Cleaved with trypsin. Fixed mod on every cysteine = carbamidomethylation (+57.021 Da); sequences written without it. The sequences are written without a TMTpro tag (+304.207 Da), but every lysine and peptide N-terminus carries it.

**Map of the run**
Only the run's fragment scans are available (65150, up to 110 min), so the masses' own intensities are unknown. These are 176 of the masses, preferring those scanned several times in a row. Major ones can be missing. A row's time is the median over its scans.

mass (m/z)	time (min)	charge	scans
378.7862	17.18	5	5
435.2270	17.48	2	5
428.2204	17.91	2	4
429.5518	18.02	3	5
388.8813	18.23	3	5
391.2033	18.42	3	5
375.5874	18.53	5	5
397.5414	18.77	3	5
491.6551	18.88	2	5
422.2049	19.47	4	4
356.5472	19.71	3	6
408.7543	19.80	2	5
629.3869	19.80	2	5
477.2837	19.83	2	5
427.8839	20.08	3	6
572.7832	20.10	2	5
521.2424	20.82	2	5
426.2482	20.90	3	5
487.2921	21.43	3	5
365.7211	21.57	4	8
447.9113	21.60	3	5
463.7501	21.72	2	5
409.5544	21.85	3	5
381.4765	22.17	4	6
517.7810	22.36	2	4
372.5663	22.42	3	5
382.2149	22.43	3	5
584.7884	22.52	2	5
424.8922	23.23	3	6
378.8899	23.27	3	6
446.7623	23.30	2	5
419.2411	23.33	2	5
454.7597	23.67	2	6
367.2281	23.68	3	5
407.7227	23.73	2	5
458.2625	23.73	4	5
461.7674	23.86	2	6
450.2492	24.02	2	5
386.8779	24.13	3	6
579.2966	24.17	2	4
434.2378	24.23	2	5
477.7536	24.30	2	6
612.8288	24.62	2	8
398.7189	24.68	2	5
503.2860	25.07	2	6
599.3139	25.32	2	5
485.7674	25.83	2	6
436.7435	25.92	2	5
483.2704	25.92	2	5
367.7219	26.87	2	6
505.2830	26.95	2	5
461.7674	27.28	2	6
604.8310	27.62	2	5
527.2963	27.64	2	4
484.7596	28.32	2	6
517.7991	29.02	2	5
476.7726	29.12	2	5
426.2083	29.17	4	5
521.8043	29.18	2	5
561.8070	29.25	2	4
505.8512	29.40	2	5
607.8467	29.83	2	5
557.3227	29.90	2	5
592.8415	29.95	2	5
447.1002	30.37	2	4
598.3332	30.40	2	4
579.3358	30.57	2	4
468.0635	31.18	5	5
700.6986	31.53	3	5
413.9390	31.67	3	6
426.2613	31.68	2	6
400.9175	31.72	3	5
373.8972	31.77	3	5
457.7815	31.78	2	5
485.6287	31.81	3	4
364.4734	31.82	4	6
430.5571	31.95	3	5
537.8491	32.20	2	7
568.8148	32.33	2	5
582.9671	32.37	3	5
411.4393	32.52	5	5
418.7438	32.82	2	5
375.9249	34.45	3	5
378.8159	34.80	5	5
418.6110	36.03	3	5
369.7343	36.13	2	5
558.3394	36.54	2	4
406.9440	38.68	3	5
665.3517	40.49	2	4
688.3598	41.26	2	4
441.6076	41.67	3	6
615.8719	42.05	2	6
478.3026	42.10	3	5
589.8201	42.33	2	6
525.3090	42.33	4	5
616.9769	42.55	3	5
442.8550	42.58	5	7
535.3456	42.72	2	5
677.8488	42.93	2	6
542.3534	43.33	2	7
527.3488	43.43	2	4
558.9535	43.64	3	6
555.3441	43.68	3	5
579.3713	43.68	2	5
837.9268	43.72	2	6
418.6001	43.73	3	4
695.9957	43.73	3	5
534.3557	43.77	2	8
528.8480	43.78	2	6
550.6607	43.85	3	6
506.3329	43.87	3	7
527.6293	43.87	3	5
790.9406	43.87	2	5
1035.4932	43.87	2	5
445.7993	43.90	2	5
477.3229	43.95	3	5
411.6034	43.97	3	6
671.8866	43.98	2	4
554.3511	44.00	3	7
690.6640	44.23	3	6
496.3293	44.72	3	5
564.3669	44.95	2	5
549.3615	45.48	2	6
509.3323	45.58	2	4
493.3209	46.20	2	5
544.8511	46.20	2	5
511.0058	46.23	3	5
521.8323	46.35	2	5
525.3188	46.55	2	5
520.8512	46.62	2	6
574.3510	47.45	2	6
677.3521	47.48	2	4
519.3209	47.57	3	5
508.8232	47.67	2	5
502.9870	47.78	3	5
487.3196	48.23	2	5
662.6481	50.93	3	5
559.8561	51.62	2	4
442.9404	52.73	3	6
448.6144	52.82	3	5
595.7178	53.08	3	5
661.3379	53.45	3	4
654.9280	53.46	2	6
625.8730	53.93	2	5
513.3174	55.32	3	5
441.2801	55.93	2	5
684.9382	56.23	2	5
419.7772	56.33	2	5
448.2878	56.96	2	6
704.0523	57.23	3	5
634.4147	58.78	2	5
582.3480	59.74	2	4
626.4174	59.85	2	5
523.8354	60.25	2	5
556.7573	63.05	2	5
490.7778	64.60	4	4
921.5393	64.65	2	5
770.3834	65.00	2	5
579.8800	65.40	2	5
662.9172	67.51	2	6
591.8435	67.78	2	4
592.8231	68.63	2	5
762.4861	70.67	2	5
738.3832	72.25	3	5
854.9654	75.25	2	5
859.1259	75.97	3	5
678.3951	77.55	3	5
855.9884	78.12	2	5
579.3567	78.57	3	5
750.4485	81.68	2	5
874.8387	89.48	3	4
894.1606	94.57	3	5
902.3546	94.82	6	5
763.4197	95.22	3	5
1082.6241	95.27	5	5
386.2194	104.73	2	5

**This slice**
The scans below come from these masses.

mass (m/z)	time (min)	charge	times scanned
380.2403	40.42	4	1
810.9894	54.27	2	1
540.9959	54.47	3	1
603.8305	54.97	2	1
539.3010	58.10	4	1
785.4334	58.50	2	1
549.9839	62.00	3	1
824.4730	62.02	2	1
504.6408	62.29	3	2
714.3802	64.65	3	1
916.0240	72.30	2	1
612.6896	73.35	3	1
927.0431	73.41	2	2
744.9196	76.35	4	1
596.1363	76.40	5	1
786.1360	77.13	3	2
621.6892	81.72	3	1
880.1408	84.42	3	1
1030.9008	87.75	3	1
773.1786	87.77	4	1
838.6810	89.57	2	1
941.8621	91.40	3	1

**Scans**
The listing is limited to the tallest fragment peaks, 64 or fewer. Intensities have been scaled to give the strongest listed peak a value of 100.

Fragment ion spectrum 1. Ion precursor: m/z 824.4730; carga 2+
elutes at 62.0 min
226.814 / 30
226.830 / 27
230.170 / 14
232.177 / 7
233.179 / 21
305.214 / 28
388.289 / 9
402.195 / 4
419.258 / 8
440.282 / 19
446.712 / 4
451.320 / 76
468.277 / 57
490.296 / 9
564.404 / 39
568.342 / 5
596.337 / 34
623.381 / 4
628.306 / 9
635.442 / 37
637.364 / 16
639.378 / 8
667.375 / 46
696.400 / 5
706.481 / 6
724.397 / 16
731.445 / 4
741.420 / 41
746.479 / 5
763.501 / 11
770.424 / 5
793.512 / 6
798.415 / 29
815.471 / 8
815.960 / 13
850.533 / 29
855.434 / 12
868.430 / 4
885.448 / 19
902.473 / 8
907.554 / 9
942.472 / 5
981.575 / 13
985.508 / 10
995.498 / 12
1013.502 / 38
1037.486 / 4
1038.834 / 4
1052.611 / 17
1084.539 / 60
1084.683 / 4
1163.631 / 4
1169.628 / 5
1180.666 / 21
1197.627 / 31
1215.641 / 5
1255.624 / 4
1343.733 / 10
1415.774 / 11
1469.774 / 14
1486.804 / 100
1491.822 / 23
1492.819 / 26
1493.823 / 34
Fragment matches: 451.32 y1 | 564.40 y2 | 635.44 y3 | 763.50 y4 | 850.53 y5 | 981.58 y6 | 1052.61 y7 | 1180.67 y8 | 468.28 b1 | 596.34 b2 | 667.38 b3 | 798.42 b4 | 885.45 b5 | 1013.50 b6 | 1084.54 b7 | 1197.63 b8 | 746.48 y4-NH3 | 995.50 b6-H2O | 440.28 a1 | 568.34 a2 | 639.38 a3 | 770.42 a4 | 985.51 a6 | 1169.63 a8 | 815.47 parent-H2O++ | 815.96 parent-NH3++ | 305.21 cleaved tag
Hits: {"YQAMSQALK": "very strong"}

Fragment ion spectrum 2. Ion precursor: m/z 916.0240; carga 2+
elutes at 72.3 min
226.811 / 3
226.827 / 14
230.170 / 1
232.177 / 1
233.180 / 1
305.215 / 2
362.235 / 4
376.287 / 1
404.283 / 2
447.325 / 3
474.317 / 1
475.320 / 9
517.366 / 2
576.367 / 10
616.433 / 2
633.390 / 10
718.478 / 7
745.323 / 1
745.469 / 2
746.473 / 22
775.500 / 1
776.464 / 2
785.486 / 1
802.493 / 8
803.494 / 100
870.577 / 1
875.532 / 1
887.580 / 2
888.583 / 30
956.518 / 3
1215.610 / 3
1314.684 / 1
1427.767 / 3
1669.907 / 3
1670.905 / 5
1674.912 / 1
Fragment matches: 956.52 y9 | 1215.61 y11 | 1314.68 y12 | 1427.77 y13 | 404.28 b1 | 517.37 b2 | 616.43 b3 | 776.46 b4 | 875.53 b5 | 376.29 a1 | 305.22 cleaved tag
Hits: {"VLVCVPVGATQVER": "strong"}

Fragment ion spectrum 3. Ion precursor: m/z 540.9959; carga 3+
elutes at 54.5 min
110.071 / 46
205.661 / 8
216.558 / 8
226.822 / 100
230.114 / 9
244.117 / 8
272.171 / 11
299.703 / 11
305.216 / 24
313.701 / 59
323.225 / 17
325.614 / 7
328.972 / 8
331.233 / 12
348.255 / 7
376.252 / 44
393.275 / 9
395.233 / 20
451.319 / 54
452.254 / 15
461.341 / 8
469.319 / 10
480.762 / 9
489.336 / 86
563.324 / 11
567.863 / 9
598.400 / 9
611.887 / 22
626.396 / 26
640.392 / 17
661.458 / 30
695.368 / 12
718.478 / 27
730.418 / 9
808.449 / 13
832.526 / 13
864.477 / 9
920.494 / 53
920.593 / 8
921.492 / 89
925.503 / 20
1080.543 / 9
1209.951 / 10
Fragment matches: 451.32 y1 | 661.46 y3 | 331.23 y3++ | 718.48 y4 | 832.53 y5 | 376.25 b1 | 489.34 b2 | 626.40 b3 | 313.70 b3++ | 395.23 b4++ | 452.25 b5++ | 480.76 b6++ | 348.26 a1 | 461.34 a2 | 598.40 a3 | 110.07 immonium H | 305.22 cleaved tag
Hits: {"AIHYNGPLK": "very strong"}

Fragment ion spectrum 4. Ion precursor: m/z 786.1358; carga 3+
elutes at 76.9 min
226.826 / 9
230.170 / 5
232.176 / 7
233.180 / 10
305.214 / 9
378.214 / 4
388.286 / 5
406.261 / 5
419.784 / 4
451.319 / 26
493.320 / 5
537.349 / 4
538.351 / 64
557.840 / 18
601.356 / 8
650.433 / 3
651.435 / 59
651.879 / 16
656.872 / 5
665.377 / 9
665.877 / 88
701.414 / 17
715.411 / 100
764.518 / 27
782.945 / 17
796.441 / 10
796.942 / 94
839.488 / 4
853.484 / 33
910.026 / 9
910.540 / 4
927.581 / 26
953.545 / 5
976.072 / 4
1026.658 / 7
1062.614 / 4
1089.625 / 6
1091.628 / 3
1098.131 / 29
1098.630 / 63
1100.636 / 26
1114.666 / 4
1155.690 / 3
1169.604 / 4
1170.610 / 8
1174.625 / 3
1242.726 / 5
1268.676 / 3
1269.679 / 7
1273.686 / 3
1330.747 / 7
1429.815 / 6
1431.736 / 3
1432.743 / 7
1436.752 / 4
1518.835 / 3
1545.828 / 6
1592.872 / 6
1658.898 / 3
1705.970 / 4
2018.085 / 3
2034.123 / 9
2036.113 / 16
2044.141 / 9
Fragment matches: 451.32 y1 | 538.35 y2 | 651.44 y3 | 764.52 y4 | 927.58 y5 | 1026.66 y6 | 1155.69 y7 | 1242.73 y8 | 1518.84 y10 | 976.07 y11++ | 406.26 b1 | 419.78 b2++ | 493.32 b3++ | 1114.67 b4 | 557.84 b4++ | 601.36 b5++ | 1330.75 b6 | 665.88 b6++ | 1429.82 b7 | 715.41 b7++ | 1592.87 b8 | 796.94 b8++ | 1705.97 b9 | 853.48 b9++ | 910.03 b10++ | 953.55 b11++ | 656.87 b6-H2O++ | 305.21 cleaved tag
Hits: {"TKFESEVYILSK": "very strong"}

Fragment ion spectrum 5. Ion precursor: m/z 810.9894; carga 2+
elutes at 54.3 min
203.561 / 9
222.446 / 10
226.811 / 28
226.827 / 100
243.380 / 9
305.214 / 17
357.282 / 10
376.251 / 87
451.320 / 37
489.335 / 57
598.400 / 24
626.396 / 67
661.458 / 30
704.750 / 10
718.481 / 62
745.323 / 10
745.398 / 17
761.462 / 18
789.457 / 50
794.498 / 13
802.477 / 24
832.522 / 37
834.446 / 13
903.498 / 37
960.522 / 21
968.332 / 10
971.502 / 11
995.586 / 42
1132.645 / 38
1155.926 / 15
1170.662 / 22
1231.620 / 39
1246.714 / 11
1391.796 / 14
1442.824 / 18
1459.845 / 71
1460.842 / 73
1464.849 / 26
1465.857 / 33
The same neutral mass as scan 3, at another charge and at about the same time. Shared peaks include that scan's b1, b2, b3, y1, y3, y4 and y5.
Fragment matches: 451.32 y1 | 661.46 y3 | 718.48 y4 | 832.52 y5 | 995.59 y6 | 1132.65 y7 | 376.25 b1 | 489.34 b2 | 626.40 b3 | 789.46 b4 | 903.50 b5 | 960.52 b6 | 1170.66 b8 | 598.40 a3 | 761.46 a4 | 802.48 parent-NH3++ | 305.21 cleaved tag
Hits: {"AIHYNGPLK": "very strong"}

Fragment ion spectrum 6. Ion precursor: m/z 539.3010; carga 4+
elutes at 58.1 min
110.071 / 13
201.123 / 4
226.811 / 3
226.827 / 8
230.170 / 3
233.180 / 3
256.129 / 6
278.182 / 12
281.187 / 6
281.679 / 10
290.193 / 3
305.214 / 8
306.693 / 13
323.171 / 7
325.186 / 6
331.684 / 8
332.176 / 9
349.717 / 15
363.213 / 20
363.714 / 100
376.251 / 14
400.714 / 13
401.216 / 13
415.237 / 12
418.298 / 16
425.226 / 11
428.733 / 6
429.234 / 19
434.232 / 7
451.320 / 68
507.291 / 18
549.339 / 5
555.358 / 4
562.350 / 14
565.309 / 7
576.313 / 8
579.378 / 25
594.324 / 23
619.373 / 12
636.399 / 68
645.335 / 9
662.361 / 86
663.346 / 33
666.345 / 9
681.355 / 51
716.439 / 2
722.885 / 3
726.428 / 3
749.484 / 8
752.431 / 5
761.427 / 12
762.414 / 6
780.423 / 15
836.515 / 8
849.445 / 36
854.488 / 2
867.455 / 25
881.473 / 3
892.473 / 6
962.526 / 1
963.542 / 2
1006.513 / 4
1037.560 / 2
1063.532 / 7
Fragment matches: 451.32 y1 | 579.38 y2 | 290.19 y2++ | 549.34 b2 | 854.49 b5 | 666.35 b9++ | 722.89 b10++ | 562.35 y2-NH3 | 281.68 y2-NH3++ | 110.07 immonium H | 305.21 cleaved tag
Hits: {"MLPHAHPQDLMQK": "very strong"}
Probably co-isolated: LHGNMVPLNYR, 3+, precursor 539.97. Ions: 555.36 b2 | 565.31 y4 | 662.36 y5 | 761.43 y6 | 892.47 y7 | 1006.51 y8 | 1063.53 y9

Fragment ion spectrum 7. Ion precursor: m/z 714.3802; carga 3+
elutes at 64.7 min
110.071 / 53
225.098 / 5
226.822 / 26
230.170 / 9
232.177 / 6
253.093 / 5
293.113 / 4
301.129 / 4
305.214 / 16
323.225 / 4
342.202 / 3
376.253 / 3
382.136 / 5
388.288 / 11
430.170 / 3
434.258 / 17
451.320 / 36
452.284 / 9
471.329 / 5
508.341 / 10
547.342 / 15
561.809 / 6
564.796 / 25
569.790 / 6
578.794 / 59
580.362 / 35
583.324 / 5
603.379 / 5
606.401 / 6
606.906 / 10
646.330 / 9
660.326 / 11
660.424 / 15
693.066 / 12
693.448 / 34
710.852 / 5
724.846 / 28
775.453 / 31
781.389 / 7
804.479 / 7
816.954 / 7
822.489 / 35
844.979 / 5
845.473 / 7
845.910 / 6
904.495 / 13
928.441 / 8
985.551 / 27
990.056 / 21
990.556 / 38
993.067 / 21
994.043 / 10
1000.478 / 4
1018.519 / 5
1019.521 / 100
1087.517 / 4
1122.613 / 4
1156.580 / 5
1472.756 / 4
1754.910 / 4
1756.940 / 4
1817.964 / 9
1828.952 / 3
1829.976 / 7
Fragment matches: 451.32 y1 | 580.36 y2 | 693.45 y3 | 822.49 y4 | 985.55 y5 | 1122.61 y6 | 561.81 y6++ | 434.26 b1 | 547.34 b2 | 660.42 b3 | 775.45 b4 | 904.50 b5 | 1019.52 b6 | 1156.58 b7 | 578.79 b7++ | 660.33 b8++ | 724.85 b9++ | 781.39 b10++ | 845.91 b11++ | 804.48 y4-H2O | 569.79 b7-H2O++ | 225.10 int(DH-CO) | 253.09 int(DH) | 293.11 int(YE) | 301.13 int(HY) | 342.20 int(ILD) | 382.14 int(EDH) | 430.17 int(HYE) | 110.07 immonium H | 305.21 cleaved tag
Hits: {"EILDEDHYELEK": "very strong"}

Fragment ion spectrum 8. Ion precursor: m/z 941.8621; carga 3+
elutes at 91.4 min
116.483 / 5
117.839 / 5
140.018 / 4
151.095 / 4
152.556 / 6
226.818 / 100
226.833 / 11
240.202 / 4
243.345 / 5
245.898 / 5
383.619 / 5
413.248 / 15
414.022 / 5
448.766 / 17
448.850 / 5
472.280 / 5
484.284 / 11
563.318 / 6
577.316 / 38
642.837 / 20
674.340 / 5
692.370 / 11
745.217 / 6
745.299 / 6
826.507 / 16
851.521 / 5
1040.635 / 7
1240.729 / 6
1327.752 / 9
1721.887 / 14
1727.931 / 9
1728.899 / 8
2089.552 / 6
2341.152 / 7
Fragment matches: 826.51 y8 | 1040.64 y10 | 1240.73 y12 | 1327.75 y13 | 413.25 b5++ | 448.77 b6++ | 484.28 b7++ | 577.32 b9++ | 642.84 b10++ | 692.37 b11++
Hits: {"ALHQAAAGEMVLSEALTPVLAASLR": "strong"}

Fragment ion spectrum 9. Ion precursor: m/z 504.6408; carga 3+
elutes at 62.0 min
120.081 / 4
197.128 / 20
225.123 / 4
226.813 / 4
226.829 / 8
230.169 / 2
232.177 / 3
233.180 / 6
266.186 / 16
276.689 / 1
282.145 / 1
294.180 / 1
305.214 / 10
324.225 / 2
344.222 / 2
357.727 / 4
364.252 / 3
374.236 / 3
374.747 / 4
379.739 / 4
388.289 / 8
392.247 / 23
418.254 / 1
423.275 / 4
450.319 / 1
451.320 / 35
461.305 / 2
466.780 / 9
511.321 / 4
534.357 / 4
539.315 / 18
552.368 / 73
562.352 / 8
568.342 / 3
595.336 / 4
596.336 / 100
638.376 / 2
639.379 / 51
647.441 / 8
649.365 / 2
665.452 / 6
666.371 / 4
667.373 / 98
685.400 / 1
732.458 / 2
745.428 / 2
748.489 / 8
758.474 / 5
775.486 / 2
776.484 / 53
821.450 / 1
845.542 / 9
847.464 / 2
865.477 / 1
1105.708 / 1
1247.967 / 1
Fragment matches: 451.32 y1 | 552.37 y2 | 276.69 y2++ | 665.45 y3 | 847.46 b4 | 534.36 y2-H2O | 647.44 y3-H2O | 324.23 y3-H2O++ | 305.21 cleaved tag
Hits: {"WENILTK": "weak"}

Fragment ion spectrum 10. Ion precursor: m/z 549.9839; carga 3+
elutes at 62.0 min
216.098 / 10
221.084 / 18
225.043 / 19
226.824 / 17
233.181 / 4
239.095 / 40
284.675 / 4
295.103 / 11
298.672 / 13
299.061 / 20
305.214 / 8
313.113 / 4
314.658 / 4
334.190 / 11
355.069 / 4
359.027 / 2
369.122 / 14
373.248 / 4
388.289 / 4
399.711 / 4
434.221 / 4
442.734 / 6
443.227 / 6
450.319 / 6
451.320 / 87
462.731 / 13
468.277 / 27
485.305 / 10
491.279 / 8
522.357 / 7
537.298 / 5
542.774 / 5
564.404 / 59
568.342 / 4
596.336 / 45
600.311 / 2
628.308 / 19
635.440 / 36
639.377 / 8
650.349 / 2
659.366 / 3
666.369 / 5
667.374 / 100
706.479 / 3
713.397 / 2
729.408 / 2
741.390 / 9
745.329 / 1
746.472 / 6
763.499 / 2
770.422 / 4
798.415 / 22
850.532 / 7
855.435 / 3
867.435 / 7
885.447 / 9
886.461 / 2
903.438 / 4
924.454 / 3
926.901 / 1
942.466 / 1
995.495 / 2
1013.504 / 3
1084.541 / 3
The same neutral mass as scan 1, at another charge and at about the same time. The peaks in common include that scan's b5, b6, b7, y1, y2, y3, y4 and y5.
Fragment matches: 451.32 y1 | 564.40 y2 | 635.44 y3 | 763.50 y4 | 850.53 y5 | 468.28 b1 | 596.34 b2 | 667.37 b3 | 798.42 b4 | 885.45 b5 | 1013.50 b6 | 1084.54 b7 | 746.47 y4-NH3 | 650.35 b3-NH3 | 867.44 b5-H2O | 995.50 b6-H2O | 568.34 a2 | 639.38 a3 | 770.42 a4 | 216.10 int(SQ) | 305.21 cleaved tag
Hits: {"YQAMSQALK": "very strong"}

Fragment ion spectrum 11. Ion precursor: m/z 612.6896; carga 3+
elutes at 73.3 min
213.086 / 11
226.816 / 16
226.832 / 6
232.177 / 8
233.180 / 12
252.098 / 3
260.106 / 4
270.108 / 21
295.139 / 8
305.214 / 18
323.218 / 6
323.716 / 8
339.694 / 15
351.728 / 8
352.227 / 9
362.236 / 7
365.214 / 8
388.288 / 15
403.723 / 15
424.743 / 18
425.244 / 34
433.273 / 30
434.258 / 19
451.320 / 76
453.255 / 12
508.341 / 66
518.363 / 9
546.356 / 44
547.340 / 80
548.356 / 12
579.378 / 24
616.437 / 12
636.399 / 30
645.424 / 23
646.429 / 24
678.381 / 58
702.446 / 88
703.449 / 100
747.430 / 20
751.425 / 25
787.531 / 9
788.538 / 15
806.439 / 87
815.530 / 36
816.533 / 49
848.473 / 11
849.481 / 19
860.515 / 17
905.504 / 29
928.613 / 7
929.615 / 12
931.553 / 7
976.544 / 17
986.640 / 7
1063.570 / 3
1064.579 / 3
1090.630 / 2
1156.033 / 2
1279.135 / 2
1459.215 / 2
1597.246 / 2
Fragment matches: 451.32 y1 | 747.43 y4 | 860.52 y5 | 931.55 y6 | 434.26 b1 | 547.34 b2 | 678.38 b3 | 806.44 b4 | 905.50 b5 | 976.54 b6 | 305.21 cleaved tag
Hits: {"EIMQVALN(-nh3)QAK": "weak", "EIMQVALNQ(-nh3)AK": "very weak"}

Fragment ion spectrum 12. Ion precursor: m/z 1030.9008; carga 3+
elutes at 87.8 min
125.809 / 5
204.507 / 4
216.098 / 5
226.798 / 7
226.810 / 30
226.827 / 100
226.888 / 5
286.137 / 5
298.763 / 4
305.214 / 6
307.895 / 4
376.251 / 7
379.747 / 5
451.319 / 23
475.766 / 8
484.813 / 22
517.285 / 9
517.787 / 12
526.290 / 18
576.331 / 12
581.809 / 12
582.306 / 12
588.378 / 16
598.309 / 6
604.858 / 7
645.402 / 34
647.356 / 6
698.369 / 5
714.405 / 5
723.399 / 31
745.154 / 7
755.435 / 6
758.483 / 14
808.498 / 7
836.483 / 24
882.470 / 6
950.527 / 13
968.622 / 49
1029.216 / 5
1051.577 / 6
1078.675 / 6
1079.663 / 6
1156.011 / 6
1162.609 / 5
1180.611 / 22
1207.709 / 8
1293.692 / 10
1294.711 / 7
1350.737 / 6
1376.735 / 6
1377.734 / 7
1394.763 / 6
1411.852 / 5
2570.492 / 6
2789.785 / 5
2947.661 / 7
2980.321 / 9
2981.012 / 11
Fragment matches: 451.32 y1 | 588.38 y2 | 645.40 y3 | 758.48 y4 | 379.75 y4++ | 968.62 y6 | 484.81 y6++ | 755.44 y11++ | 376.25 b1 | 576.33 b3 | 723.40 b4 | 836.48 b5 | 950.53 b6 | 1051.58 b7 | 1180.61 b8 | 1293.69 b9 | 1079.66 y7-NH3 | 1207.71 y8-NH3 | 1162.61 b8-H2O | 1376.74 b10-H2O | 1377.73 b10-NH3 | 216.10 int(NT) | 305.21 cleaved tag
Hits: {"AEAFLNTELTWDGIQQPLLGHK with an M+1 precursor": "very strong"}

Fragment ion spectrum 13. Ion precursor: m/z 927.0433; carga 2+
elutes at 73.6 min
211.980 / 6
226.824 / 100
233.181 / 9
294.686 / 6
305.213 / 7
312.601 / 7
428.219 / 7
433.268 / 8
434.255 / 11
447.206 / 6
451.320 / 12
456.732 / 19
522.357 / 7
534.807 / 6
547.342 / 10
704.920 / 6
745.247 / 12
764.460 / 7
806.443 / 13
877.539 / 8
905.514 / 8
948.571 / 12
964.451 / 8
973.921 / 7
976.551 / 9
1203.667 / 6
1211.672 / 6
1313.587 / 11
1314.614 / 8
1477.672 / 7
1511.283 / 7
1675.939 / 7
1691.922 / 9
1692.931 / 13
Fragment matches: 451.32 y1 | 522.36 y2 | 764.46 y4 | 877.54 y5 | 948.57 y6 | 434.26 b1 | 547.34 b2 | 806.44 b4 | 905.51 b5 | 976.55 b6 | 1203.67 b8 | 305.21 cleaved tag
Hits: {"EIMQVALNQAK": "very strong"}

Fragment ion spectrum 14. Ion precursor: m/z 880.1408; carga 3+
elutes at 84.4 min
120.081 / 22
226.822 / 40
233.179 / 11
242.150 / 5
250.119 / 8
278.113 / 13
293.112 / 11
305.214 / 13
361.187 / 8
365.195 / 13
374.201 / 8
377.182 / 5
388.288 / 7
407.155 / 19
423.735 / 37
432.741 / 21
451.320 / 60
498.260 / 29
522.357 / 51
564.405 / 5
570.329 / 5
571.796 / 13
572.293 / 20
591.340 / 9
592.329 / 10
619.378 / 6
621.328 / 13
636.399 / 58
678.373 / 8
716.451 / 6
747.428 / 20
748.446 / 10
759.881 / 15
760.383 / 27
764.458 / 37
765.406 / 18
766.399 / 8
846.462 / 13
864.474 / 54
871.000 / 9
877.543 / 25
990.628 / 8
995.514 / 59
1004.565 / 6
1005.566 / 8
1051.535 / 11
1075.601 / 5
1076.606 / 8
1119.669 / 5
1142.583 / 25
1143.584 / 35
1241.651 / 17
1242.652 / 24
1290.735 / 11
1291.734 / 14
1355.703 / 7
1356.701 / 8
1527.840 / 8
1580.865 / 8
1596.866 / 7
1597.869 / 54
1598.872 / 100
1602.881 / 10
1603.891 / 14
Fragment matches: 451.32 y1 | 522.36 y2 | 636.40 y3 | 764.46 y4 | 877.54 y5 | 990.63 y6 | 1119.67 y7 | 591.34 b3 | 678.37 b4 | 765.41 b5 | 864.47 b6 | 995.51 b7 | 1142.58 b8 | 1241.65 b9 | 1355.70 b10 | 619.38 y3-NH3 | 747.43 y4-NH3 | 846.46 b6-H2O | 242.15 int(LQ) | 250.12 int(NY-CO) | 278.11 int(NY) | 293.11 int(YE) | 361.19 int(FVN) | 377.18 int(VNY) | 407.16 int(NYE) | 120.08 immonium F | 305.21 cleaved tag | 1143.58 b8 isotope | 1242.65 b9 isotope | 1356.70 b10 isotope
Hits: {"QGTSSVMFVNYEILQNAK with an M+1 precursor": "moderate", "QGTSSVMFVN(deam)YEILQNAK": "very weak"}

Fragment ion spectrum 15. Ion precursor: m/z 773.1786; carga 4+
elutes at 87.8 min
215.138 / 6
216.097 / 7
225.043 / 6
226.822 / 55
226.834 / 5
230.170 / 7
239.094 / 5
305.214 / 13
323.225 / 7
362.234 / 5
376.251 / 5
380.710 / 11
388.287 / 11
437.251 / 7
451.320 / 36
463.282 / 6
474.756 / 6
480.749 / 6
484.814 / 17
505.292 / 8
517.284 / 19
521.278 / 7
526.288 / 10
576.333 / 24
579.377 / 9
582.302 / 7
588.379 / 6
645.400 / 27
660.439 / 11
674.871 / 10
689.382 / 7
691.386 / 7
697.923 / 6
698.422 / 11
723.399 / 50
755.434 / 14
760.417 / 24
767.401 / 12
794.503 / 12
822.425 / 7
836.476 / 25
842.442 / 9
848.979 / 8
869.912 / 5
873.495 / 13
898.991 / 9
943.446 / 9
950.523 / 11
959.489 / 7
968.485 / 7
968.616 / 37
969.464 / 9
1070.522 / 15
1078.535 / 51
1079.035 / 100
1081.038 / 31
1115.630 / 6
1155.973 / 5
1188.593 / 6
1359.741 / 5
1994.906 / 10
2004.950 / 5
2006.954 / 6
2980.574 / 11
Fragment matches: 451.32 y1 | 588.38 y2 | 645.40 y3 | 968.62 y6 | 484.81 y6++ | 697.92 y10++ | 755.43 y11++ | 898.99 y13++ | 376.25 b1 | 505.29 b2 | 576.33 b3 | 723.40 b4 | 836.48 b5 | 950.52 b6 | 305.21 cleaved tag
Hits: {"AEAFLNTELTWDGIQQPLLGHK": "very strong"}

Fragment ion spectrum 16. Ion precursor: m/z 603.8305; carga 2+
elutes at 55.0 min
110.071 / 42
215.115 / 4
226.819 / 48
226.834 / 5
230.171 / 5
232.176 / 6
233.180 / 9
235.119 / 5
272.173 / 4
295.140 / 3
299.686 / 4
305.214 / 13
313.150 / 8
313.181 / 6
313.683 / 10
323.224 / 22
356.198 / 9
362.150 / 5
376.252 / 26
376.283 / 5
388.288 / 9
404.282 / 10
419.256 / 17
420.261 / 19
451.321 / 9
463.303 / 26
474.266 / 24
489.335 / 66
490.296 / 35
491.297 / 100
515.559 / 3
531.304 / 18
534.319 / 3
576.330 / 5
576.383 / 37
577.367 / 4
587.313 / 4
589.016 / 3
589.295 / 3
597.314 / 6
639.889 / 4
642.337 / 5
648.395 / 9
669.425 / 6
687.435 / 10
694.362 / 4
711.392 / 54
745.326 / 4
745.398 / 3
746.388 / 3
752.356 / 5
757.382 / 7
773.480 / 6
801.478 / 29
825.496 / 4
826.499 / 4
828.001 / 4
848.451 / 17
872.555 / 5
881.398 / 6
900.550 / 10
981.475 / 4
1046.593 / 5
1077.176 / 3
Fragment matches: nothing assigned
Hits: unidentified

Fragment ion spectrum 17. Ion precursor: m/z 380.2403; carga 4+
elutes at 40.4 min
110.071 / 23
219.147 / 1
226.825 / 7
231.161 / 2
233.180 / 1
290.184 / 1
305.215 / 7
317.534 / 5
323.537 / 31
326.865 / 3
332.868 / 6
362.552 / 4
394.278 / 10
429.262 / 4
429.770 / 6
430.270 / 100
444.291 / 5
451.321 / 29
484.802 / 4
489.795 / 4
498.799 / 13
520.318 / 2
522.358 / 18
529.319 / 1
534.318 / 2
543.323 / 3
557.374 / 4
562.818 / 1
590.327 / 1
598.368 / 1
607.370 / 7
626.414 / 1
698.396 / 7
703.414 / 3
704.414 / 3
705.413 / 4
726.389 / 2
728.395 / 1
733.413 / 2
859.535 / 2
Fragment matches: 451.32 y1 | 522.36 y2 | 529.32 y7++ | 231.16 b1++ | 859.54 b5 | 430.27 b5++ | 498.80 b6++ | 332.87 b6+++ | 534.32 b7++ | 520.32 y7-H2O++ | 557.37 b2-NH3 | 489.80 b6-H2O++ | 110.07 immonium H | 305.22 cleaved tag
Hits: {"RLLGDHAK": "strong"}

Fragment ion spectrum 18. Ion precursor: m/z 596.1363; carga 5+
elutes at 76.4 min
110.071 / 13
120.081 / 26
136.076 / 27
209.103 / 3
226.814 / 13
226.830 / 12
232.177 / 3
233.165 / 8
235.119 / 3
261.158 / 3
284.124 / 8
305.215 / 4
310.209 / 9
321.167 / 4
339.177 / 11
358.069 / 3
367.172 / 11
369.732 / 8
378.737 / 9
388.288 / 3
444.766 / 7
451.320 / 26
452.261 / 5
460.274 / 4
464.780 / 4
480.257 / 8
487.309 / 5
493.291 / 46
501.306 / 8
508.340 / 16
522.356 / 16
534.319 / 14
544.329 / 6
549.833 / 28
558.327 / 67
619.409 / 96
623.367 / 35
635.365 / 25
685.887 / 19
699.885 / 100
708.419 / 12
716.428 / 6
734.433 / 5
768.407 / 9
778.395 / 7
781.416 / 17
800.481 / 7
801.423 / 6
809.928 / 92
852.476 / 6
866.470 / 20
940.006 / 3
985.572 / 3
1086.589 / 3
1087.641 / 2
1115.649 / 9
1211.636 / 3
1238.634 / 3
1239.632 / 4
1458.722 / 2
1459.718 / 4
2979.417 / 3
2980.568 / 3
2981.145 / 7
Fragment matches: 451.32 y1 | 522.36 y2 | 619.41 y3 | 310.21 y3++ | 378.74 y4++ | 464.78 y6++ | 985.57 y7 | 493.29 y7++ | 549.83 y8++ | 623.37 y9++ | 708.42 y11++ | 444.77 b5++ | 501.31 b6++ | 1115.65 b7 | 558.33 b7++ | 635.37 b9++ | 699.89 b10++ | 781.42 b11++ | 809.93 b12++ | 866.47 b13++ | 940.01 b14++ | 801.42 b12-NH3++ | 209.10 int(AH) | 233.17 int(LF-CO) | 235.12 int(HP) | 261.16 int(LF) | 284.12 int(PGE) | 367.17 int(GTAH) | 110.07 immonium H | 120.08 immonium F | 136.08 immonium Y | 305.22 cleaved tag
Hits: {"ALRDQLNPGEYGLFLGTAHPAK": "very strong"}

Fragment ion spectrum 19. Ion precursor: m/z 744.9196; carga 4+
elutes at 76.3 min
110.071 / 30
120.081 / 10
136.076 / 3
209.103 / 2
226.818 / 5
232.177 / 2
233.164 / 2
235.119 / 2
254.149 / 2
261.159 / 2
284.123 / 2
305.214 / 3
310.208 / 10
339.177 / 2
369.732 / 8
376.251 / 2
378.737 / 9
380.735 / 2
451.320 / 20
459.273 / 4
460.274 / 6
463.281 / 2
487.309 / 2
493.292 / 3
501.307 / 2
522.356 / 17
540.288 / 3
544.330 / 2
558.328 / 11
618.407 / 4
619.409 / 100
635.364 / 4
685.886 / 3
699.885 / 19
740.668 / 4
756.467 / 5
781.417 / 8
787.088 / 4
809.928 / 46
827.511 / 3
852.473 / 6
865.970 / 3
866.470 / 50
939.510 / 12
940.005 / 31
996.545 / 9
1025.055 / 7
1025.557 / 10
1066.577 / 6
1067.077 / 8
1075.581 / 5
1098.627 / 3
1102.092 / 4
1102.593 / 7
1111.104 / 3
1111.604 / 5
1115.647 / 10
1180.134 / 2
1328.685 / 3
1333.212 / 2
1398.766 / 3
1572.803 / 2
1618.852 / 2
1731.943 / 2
Same neutral mass as scan 18, in a different charge state and at about the same time. Recurring here: scan 18's b13++, b14++, y1, y2, y3, y3++, y4++ and y7++.
Fragment matches: 451.32 y1 | 522.36 y2 | 619.41 y3 | 310.21 y3++ | 756.47 y4 | 378.74 y4++ | 827.51 y5 | 493.29 y7++ | 376.25 b1 | 380.74 b4++ | 501.31 b6++ | 1115.65 b7 | 558.33 b7++ | 635.36 b9++ | 1398.77 b10 | 699.89 b10++ | 781.42 b11++ | 1618.85 b12 | 809.93 b12++ | 1731.94 b13 | 866.47 b13++ | 940.01 b14++ | 996.55 b15++ | 1025.06 b16++ | 1075.58 b17++ | 1111.10 b18++ | 1098.63 b7-NH3 | 1066.58 b17-H2O++ | 1067.08 b17-NH3++ | 1102.09 b18-H2O++ | 1102.59 b18-NH3++ | 740.67 parent-NH3++++ | 209.10 int(AH) | 233.16 int(LF-CO) | 235.12 int(HP) | 261.16 int(LF) | 284.12 int(PGE) | 110.07 immonium H | 120.08 immonium F | 136.08 immonium Y | 305.21 cleaved tag | 1025.56 b16++ isotope | 1111.60 b18++ isotope
Hits: {"ALRDQLNPGEYGLFLGTAHPAK": "very strong"}

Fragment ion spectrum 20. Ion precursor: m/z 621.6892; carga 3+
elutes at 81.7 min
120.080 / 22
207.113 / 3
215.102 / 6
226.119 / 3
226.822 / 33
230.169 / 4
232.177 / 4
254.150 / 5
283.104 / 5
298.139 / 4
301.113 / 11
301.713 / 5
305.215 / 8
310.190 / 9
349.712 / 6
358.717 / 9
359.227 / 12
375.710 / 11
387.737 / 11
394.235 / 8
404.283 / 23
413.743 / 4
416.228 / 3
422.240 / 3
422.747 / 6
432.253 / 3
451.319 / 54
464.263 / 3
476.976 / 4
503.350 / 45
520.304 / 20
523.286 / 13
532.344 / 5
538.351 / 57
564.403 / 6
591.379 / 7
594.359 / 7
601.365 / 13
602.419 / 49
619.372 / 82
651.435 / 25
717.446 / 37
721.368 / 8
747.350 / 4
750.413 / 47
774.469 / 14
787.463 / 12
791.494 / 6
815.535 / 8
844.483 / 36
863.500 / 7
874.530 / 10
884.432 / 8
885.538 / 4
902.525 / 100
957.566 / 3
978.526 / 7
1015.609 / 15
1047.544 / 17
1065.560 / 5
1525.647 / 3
Fragment matches: 451.32 y1 | 538.35 y2 | 651.44 y3 | 885.54 y5 | 520.30 b2 | 619.37 b3 | 750.41 b4 | 863.50 b5 | 978.53 b6 | 1065.56 b7 | 601.37 b3-H2O | 1047.54 b7-H2O | 591.38 a3 | 120.08 immonium F | 305.22 cleaved tag
Hits: {"SQVMLDSFISK": "very strong"}

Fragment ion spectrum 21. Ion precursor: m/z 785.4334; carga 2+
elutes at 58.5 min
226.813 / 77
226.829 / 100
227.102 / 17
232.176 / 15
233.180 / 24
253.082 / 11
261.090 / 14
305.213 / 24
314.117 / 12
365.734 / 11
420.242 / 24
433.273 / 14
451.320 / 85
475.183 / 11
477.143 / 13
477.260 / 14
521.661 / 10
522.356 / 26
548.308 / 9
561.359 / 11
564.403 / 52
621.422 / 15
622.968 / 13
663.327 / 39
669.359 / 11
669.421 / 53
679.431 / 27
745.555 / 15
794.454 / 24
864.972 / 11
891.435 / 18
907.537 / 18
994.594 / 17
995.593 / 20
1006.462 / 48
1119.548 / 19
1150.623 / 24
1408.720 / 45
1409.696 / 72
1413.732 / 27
Fragment matches: 451.32 y1 | 564.40 y2 | 679.43 y3 | 794.45 y4 | 907.54 y5 | 1150.62 y8 | 420.24 b1 | 477.26 b2 | 663.33 b4 | 891.44 b6 | 1006.46 b7 | 1119.55 b8 | 305.21 cleaved tag
Hits: {"DGADIDDLK": "very strong"}

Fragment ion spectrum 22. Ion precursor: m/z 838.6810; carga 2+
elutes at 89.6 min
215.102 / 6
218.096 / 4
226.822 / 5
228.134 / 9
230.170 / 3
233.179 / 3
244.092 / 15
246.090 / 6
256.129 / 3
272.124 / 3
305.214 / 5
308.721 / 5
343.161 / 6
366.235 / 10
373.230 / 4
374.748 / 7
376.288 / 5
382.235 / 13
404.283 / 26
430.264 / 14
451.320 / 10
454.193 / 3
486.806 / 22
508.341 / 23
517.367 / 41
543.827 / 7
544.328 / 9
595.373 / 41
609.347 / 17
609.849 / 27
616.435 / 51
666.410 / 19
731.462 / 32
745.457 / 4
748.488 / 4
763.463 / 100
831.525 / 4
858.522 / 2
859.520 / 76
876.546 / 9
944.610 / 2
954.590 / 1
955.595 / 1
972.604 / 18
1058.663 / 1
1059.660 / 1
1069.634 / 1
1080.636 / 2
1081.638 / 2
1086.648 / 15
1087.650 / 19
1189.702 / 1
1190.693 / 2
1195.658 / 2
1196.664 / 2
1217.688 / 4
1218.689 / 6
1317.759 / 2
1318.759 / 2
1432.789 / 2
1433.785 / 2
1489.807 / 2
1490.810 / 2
Fragment matches: nothing assigned
Hits: no reliable match
Some peaks fit a peptide that may have been co-isolated: VIVDQINMVDGFLPASGK, 3+, precursor 837.81. Ions: 451.32 y1 | 508.34 y2 | 517.37 b2 | 595.37 y3 | 616.44 b3 | 666.41 y4 | 731.46 b4 | 763.46 y5 | 859.52 b5 | 876.55 y6 | 972.60 b6 | 1080.64 y8 | 1086.65 b7 | 1195.66 y9 | 1217.69 b8

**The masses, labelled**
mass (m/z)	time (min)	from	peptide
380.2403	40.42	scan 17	RLLGDHAK
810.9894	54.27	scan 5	AIHYNGPLK
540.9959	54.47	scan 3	AIHYNGPLK
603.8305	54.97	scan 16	unlabelled
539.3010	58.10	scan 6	MLPHAHPQDLMQK
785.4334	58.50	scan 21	DGADIDDLK
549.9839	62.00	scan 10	YQAMSQALK
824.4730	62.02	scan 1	YQAMSQALK
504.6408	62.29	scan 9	WENILTK (uncertain)
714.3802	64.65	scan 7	EILDEDHYELEK
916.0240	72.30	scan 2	VLVCVPVGATQVER
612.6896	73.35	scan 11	EIMQVALN(-nh3)QAK (only a guess)
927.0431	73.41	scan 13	EIMQVALNQAK
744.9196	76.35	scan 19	ALRDQLNPGEYGLFLGTAHPAK
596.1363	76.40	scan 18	ALRDQLNPGEYGLFLGTAHPAK
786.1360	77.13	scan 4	TKFESEVYILSK
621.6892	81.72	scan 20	SQVMLDSFISK
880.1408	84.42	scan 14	QGTSSVMFVNYEILQNAK with an M+1 precursor (uncertain)
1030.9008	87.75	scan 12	AEAFLNTELTWDGIQQPLLGHK with an M+1 precursor
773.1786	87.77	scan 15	AEAFLNTELTWDGIQQPLLGHK
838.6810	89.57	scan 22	unlabelled
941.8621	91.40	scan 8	ALHQAAAGEMVLSEALTPVLAASLR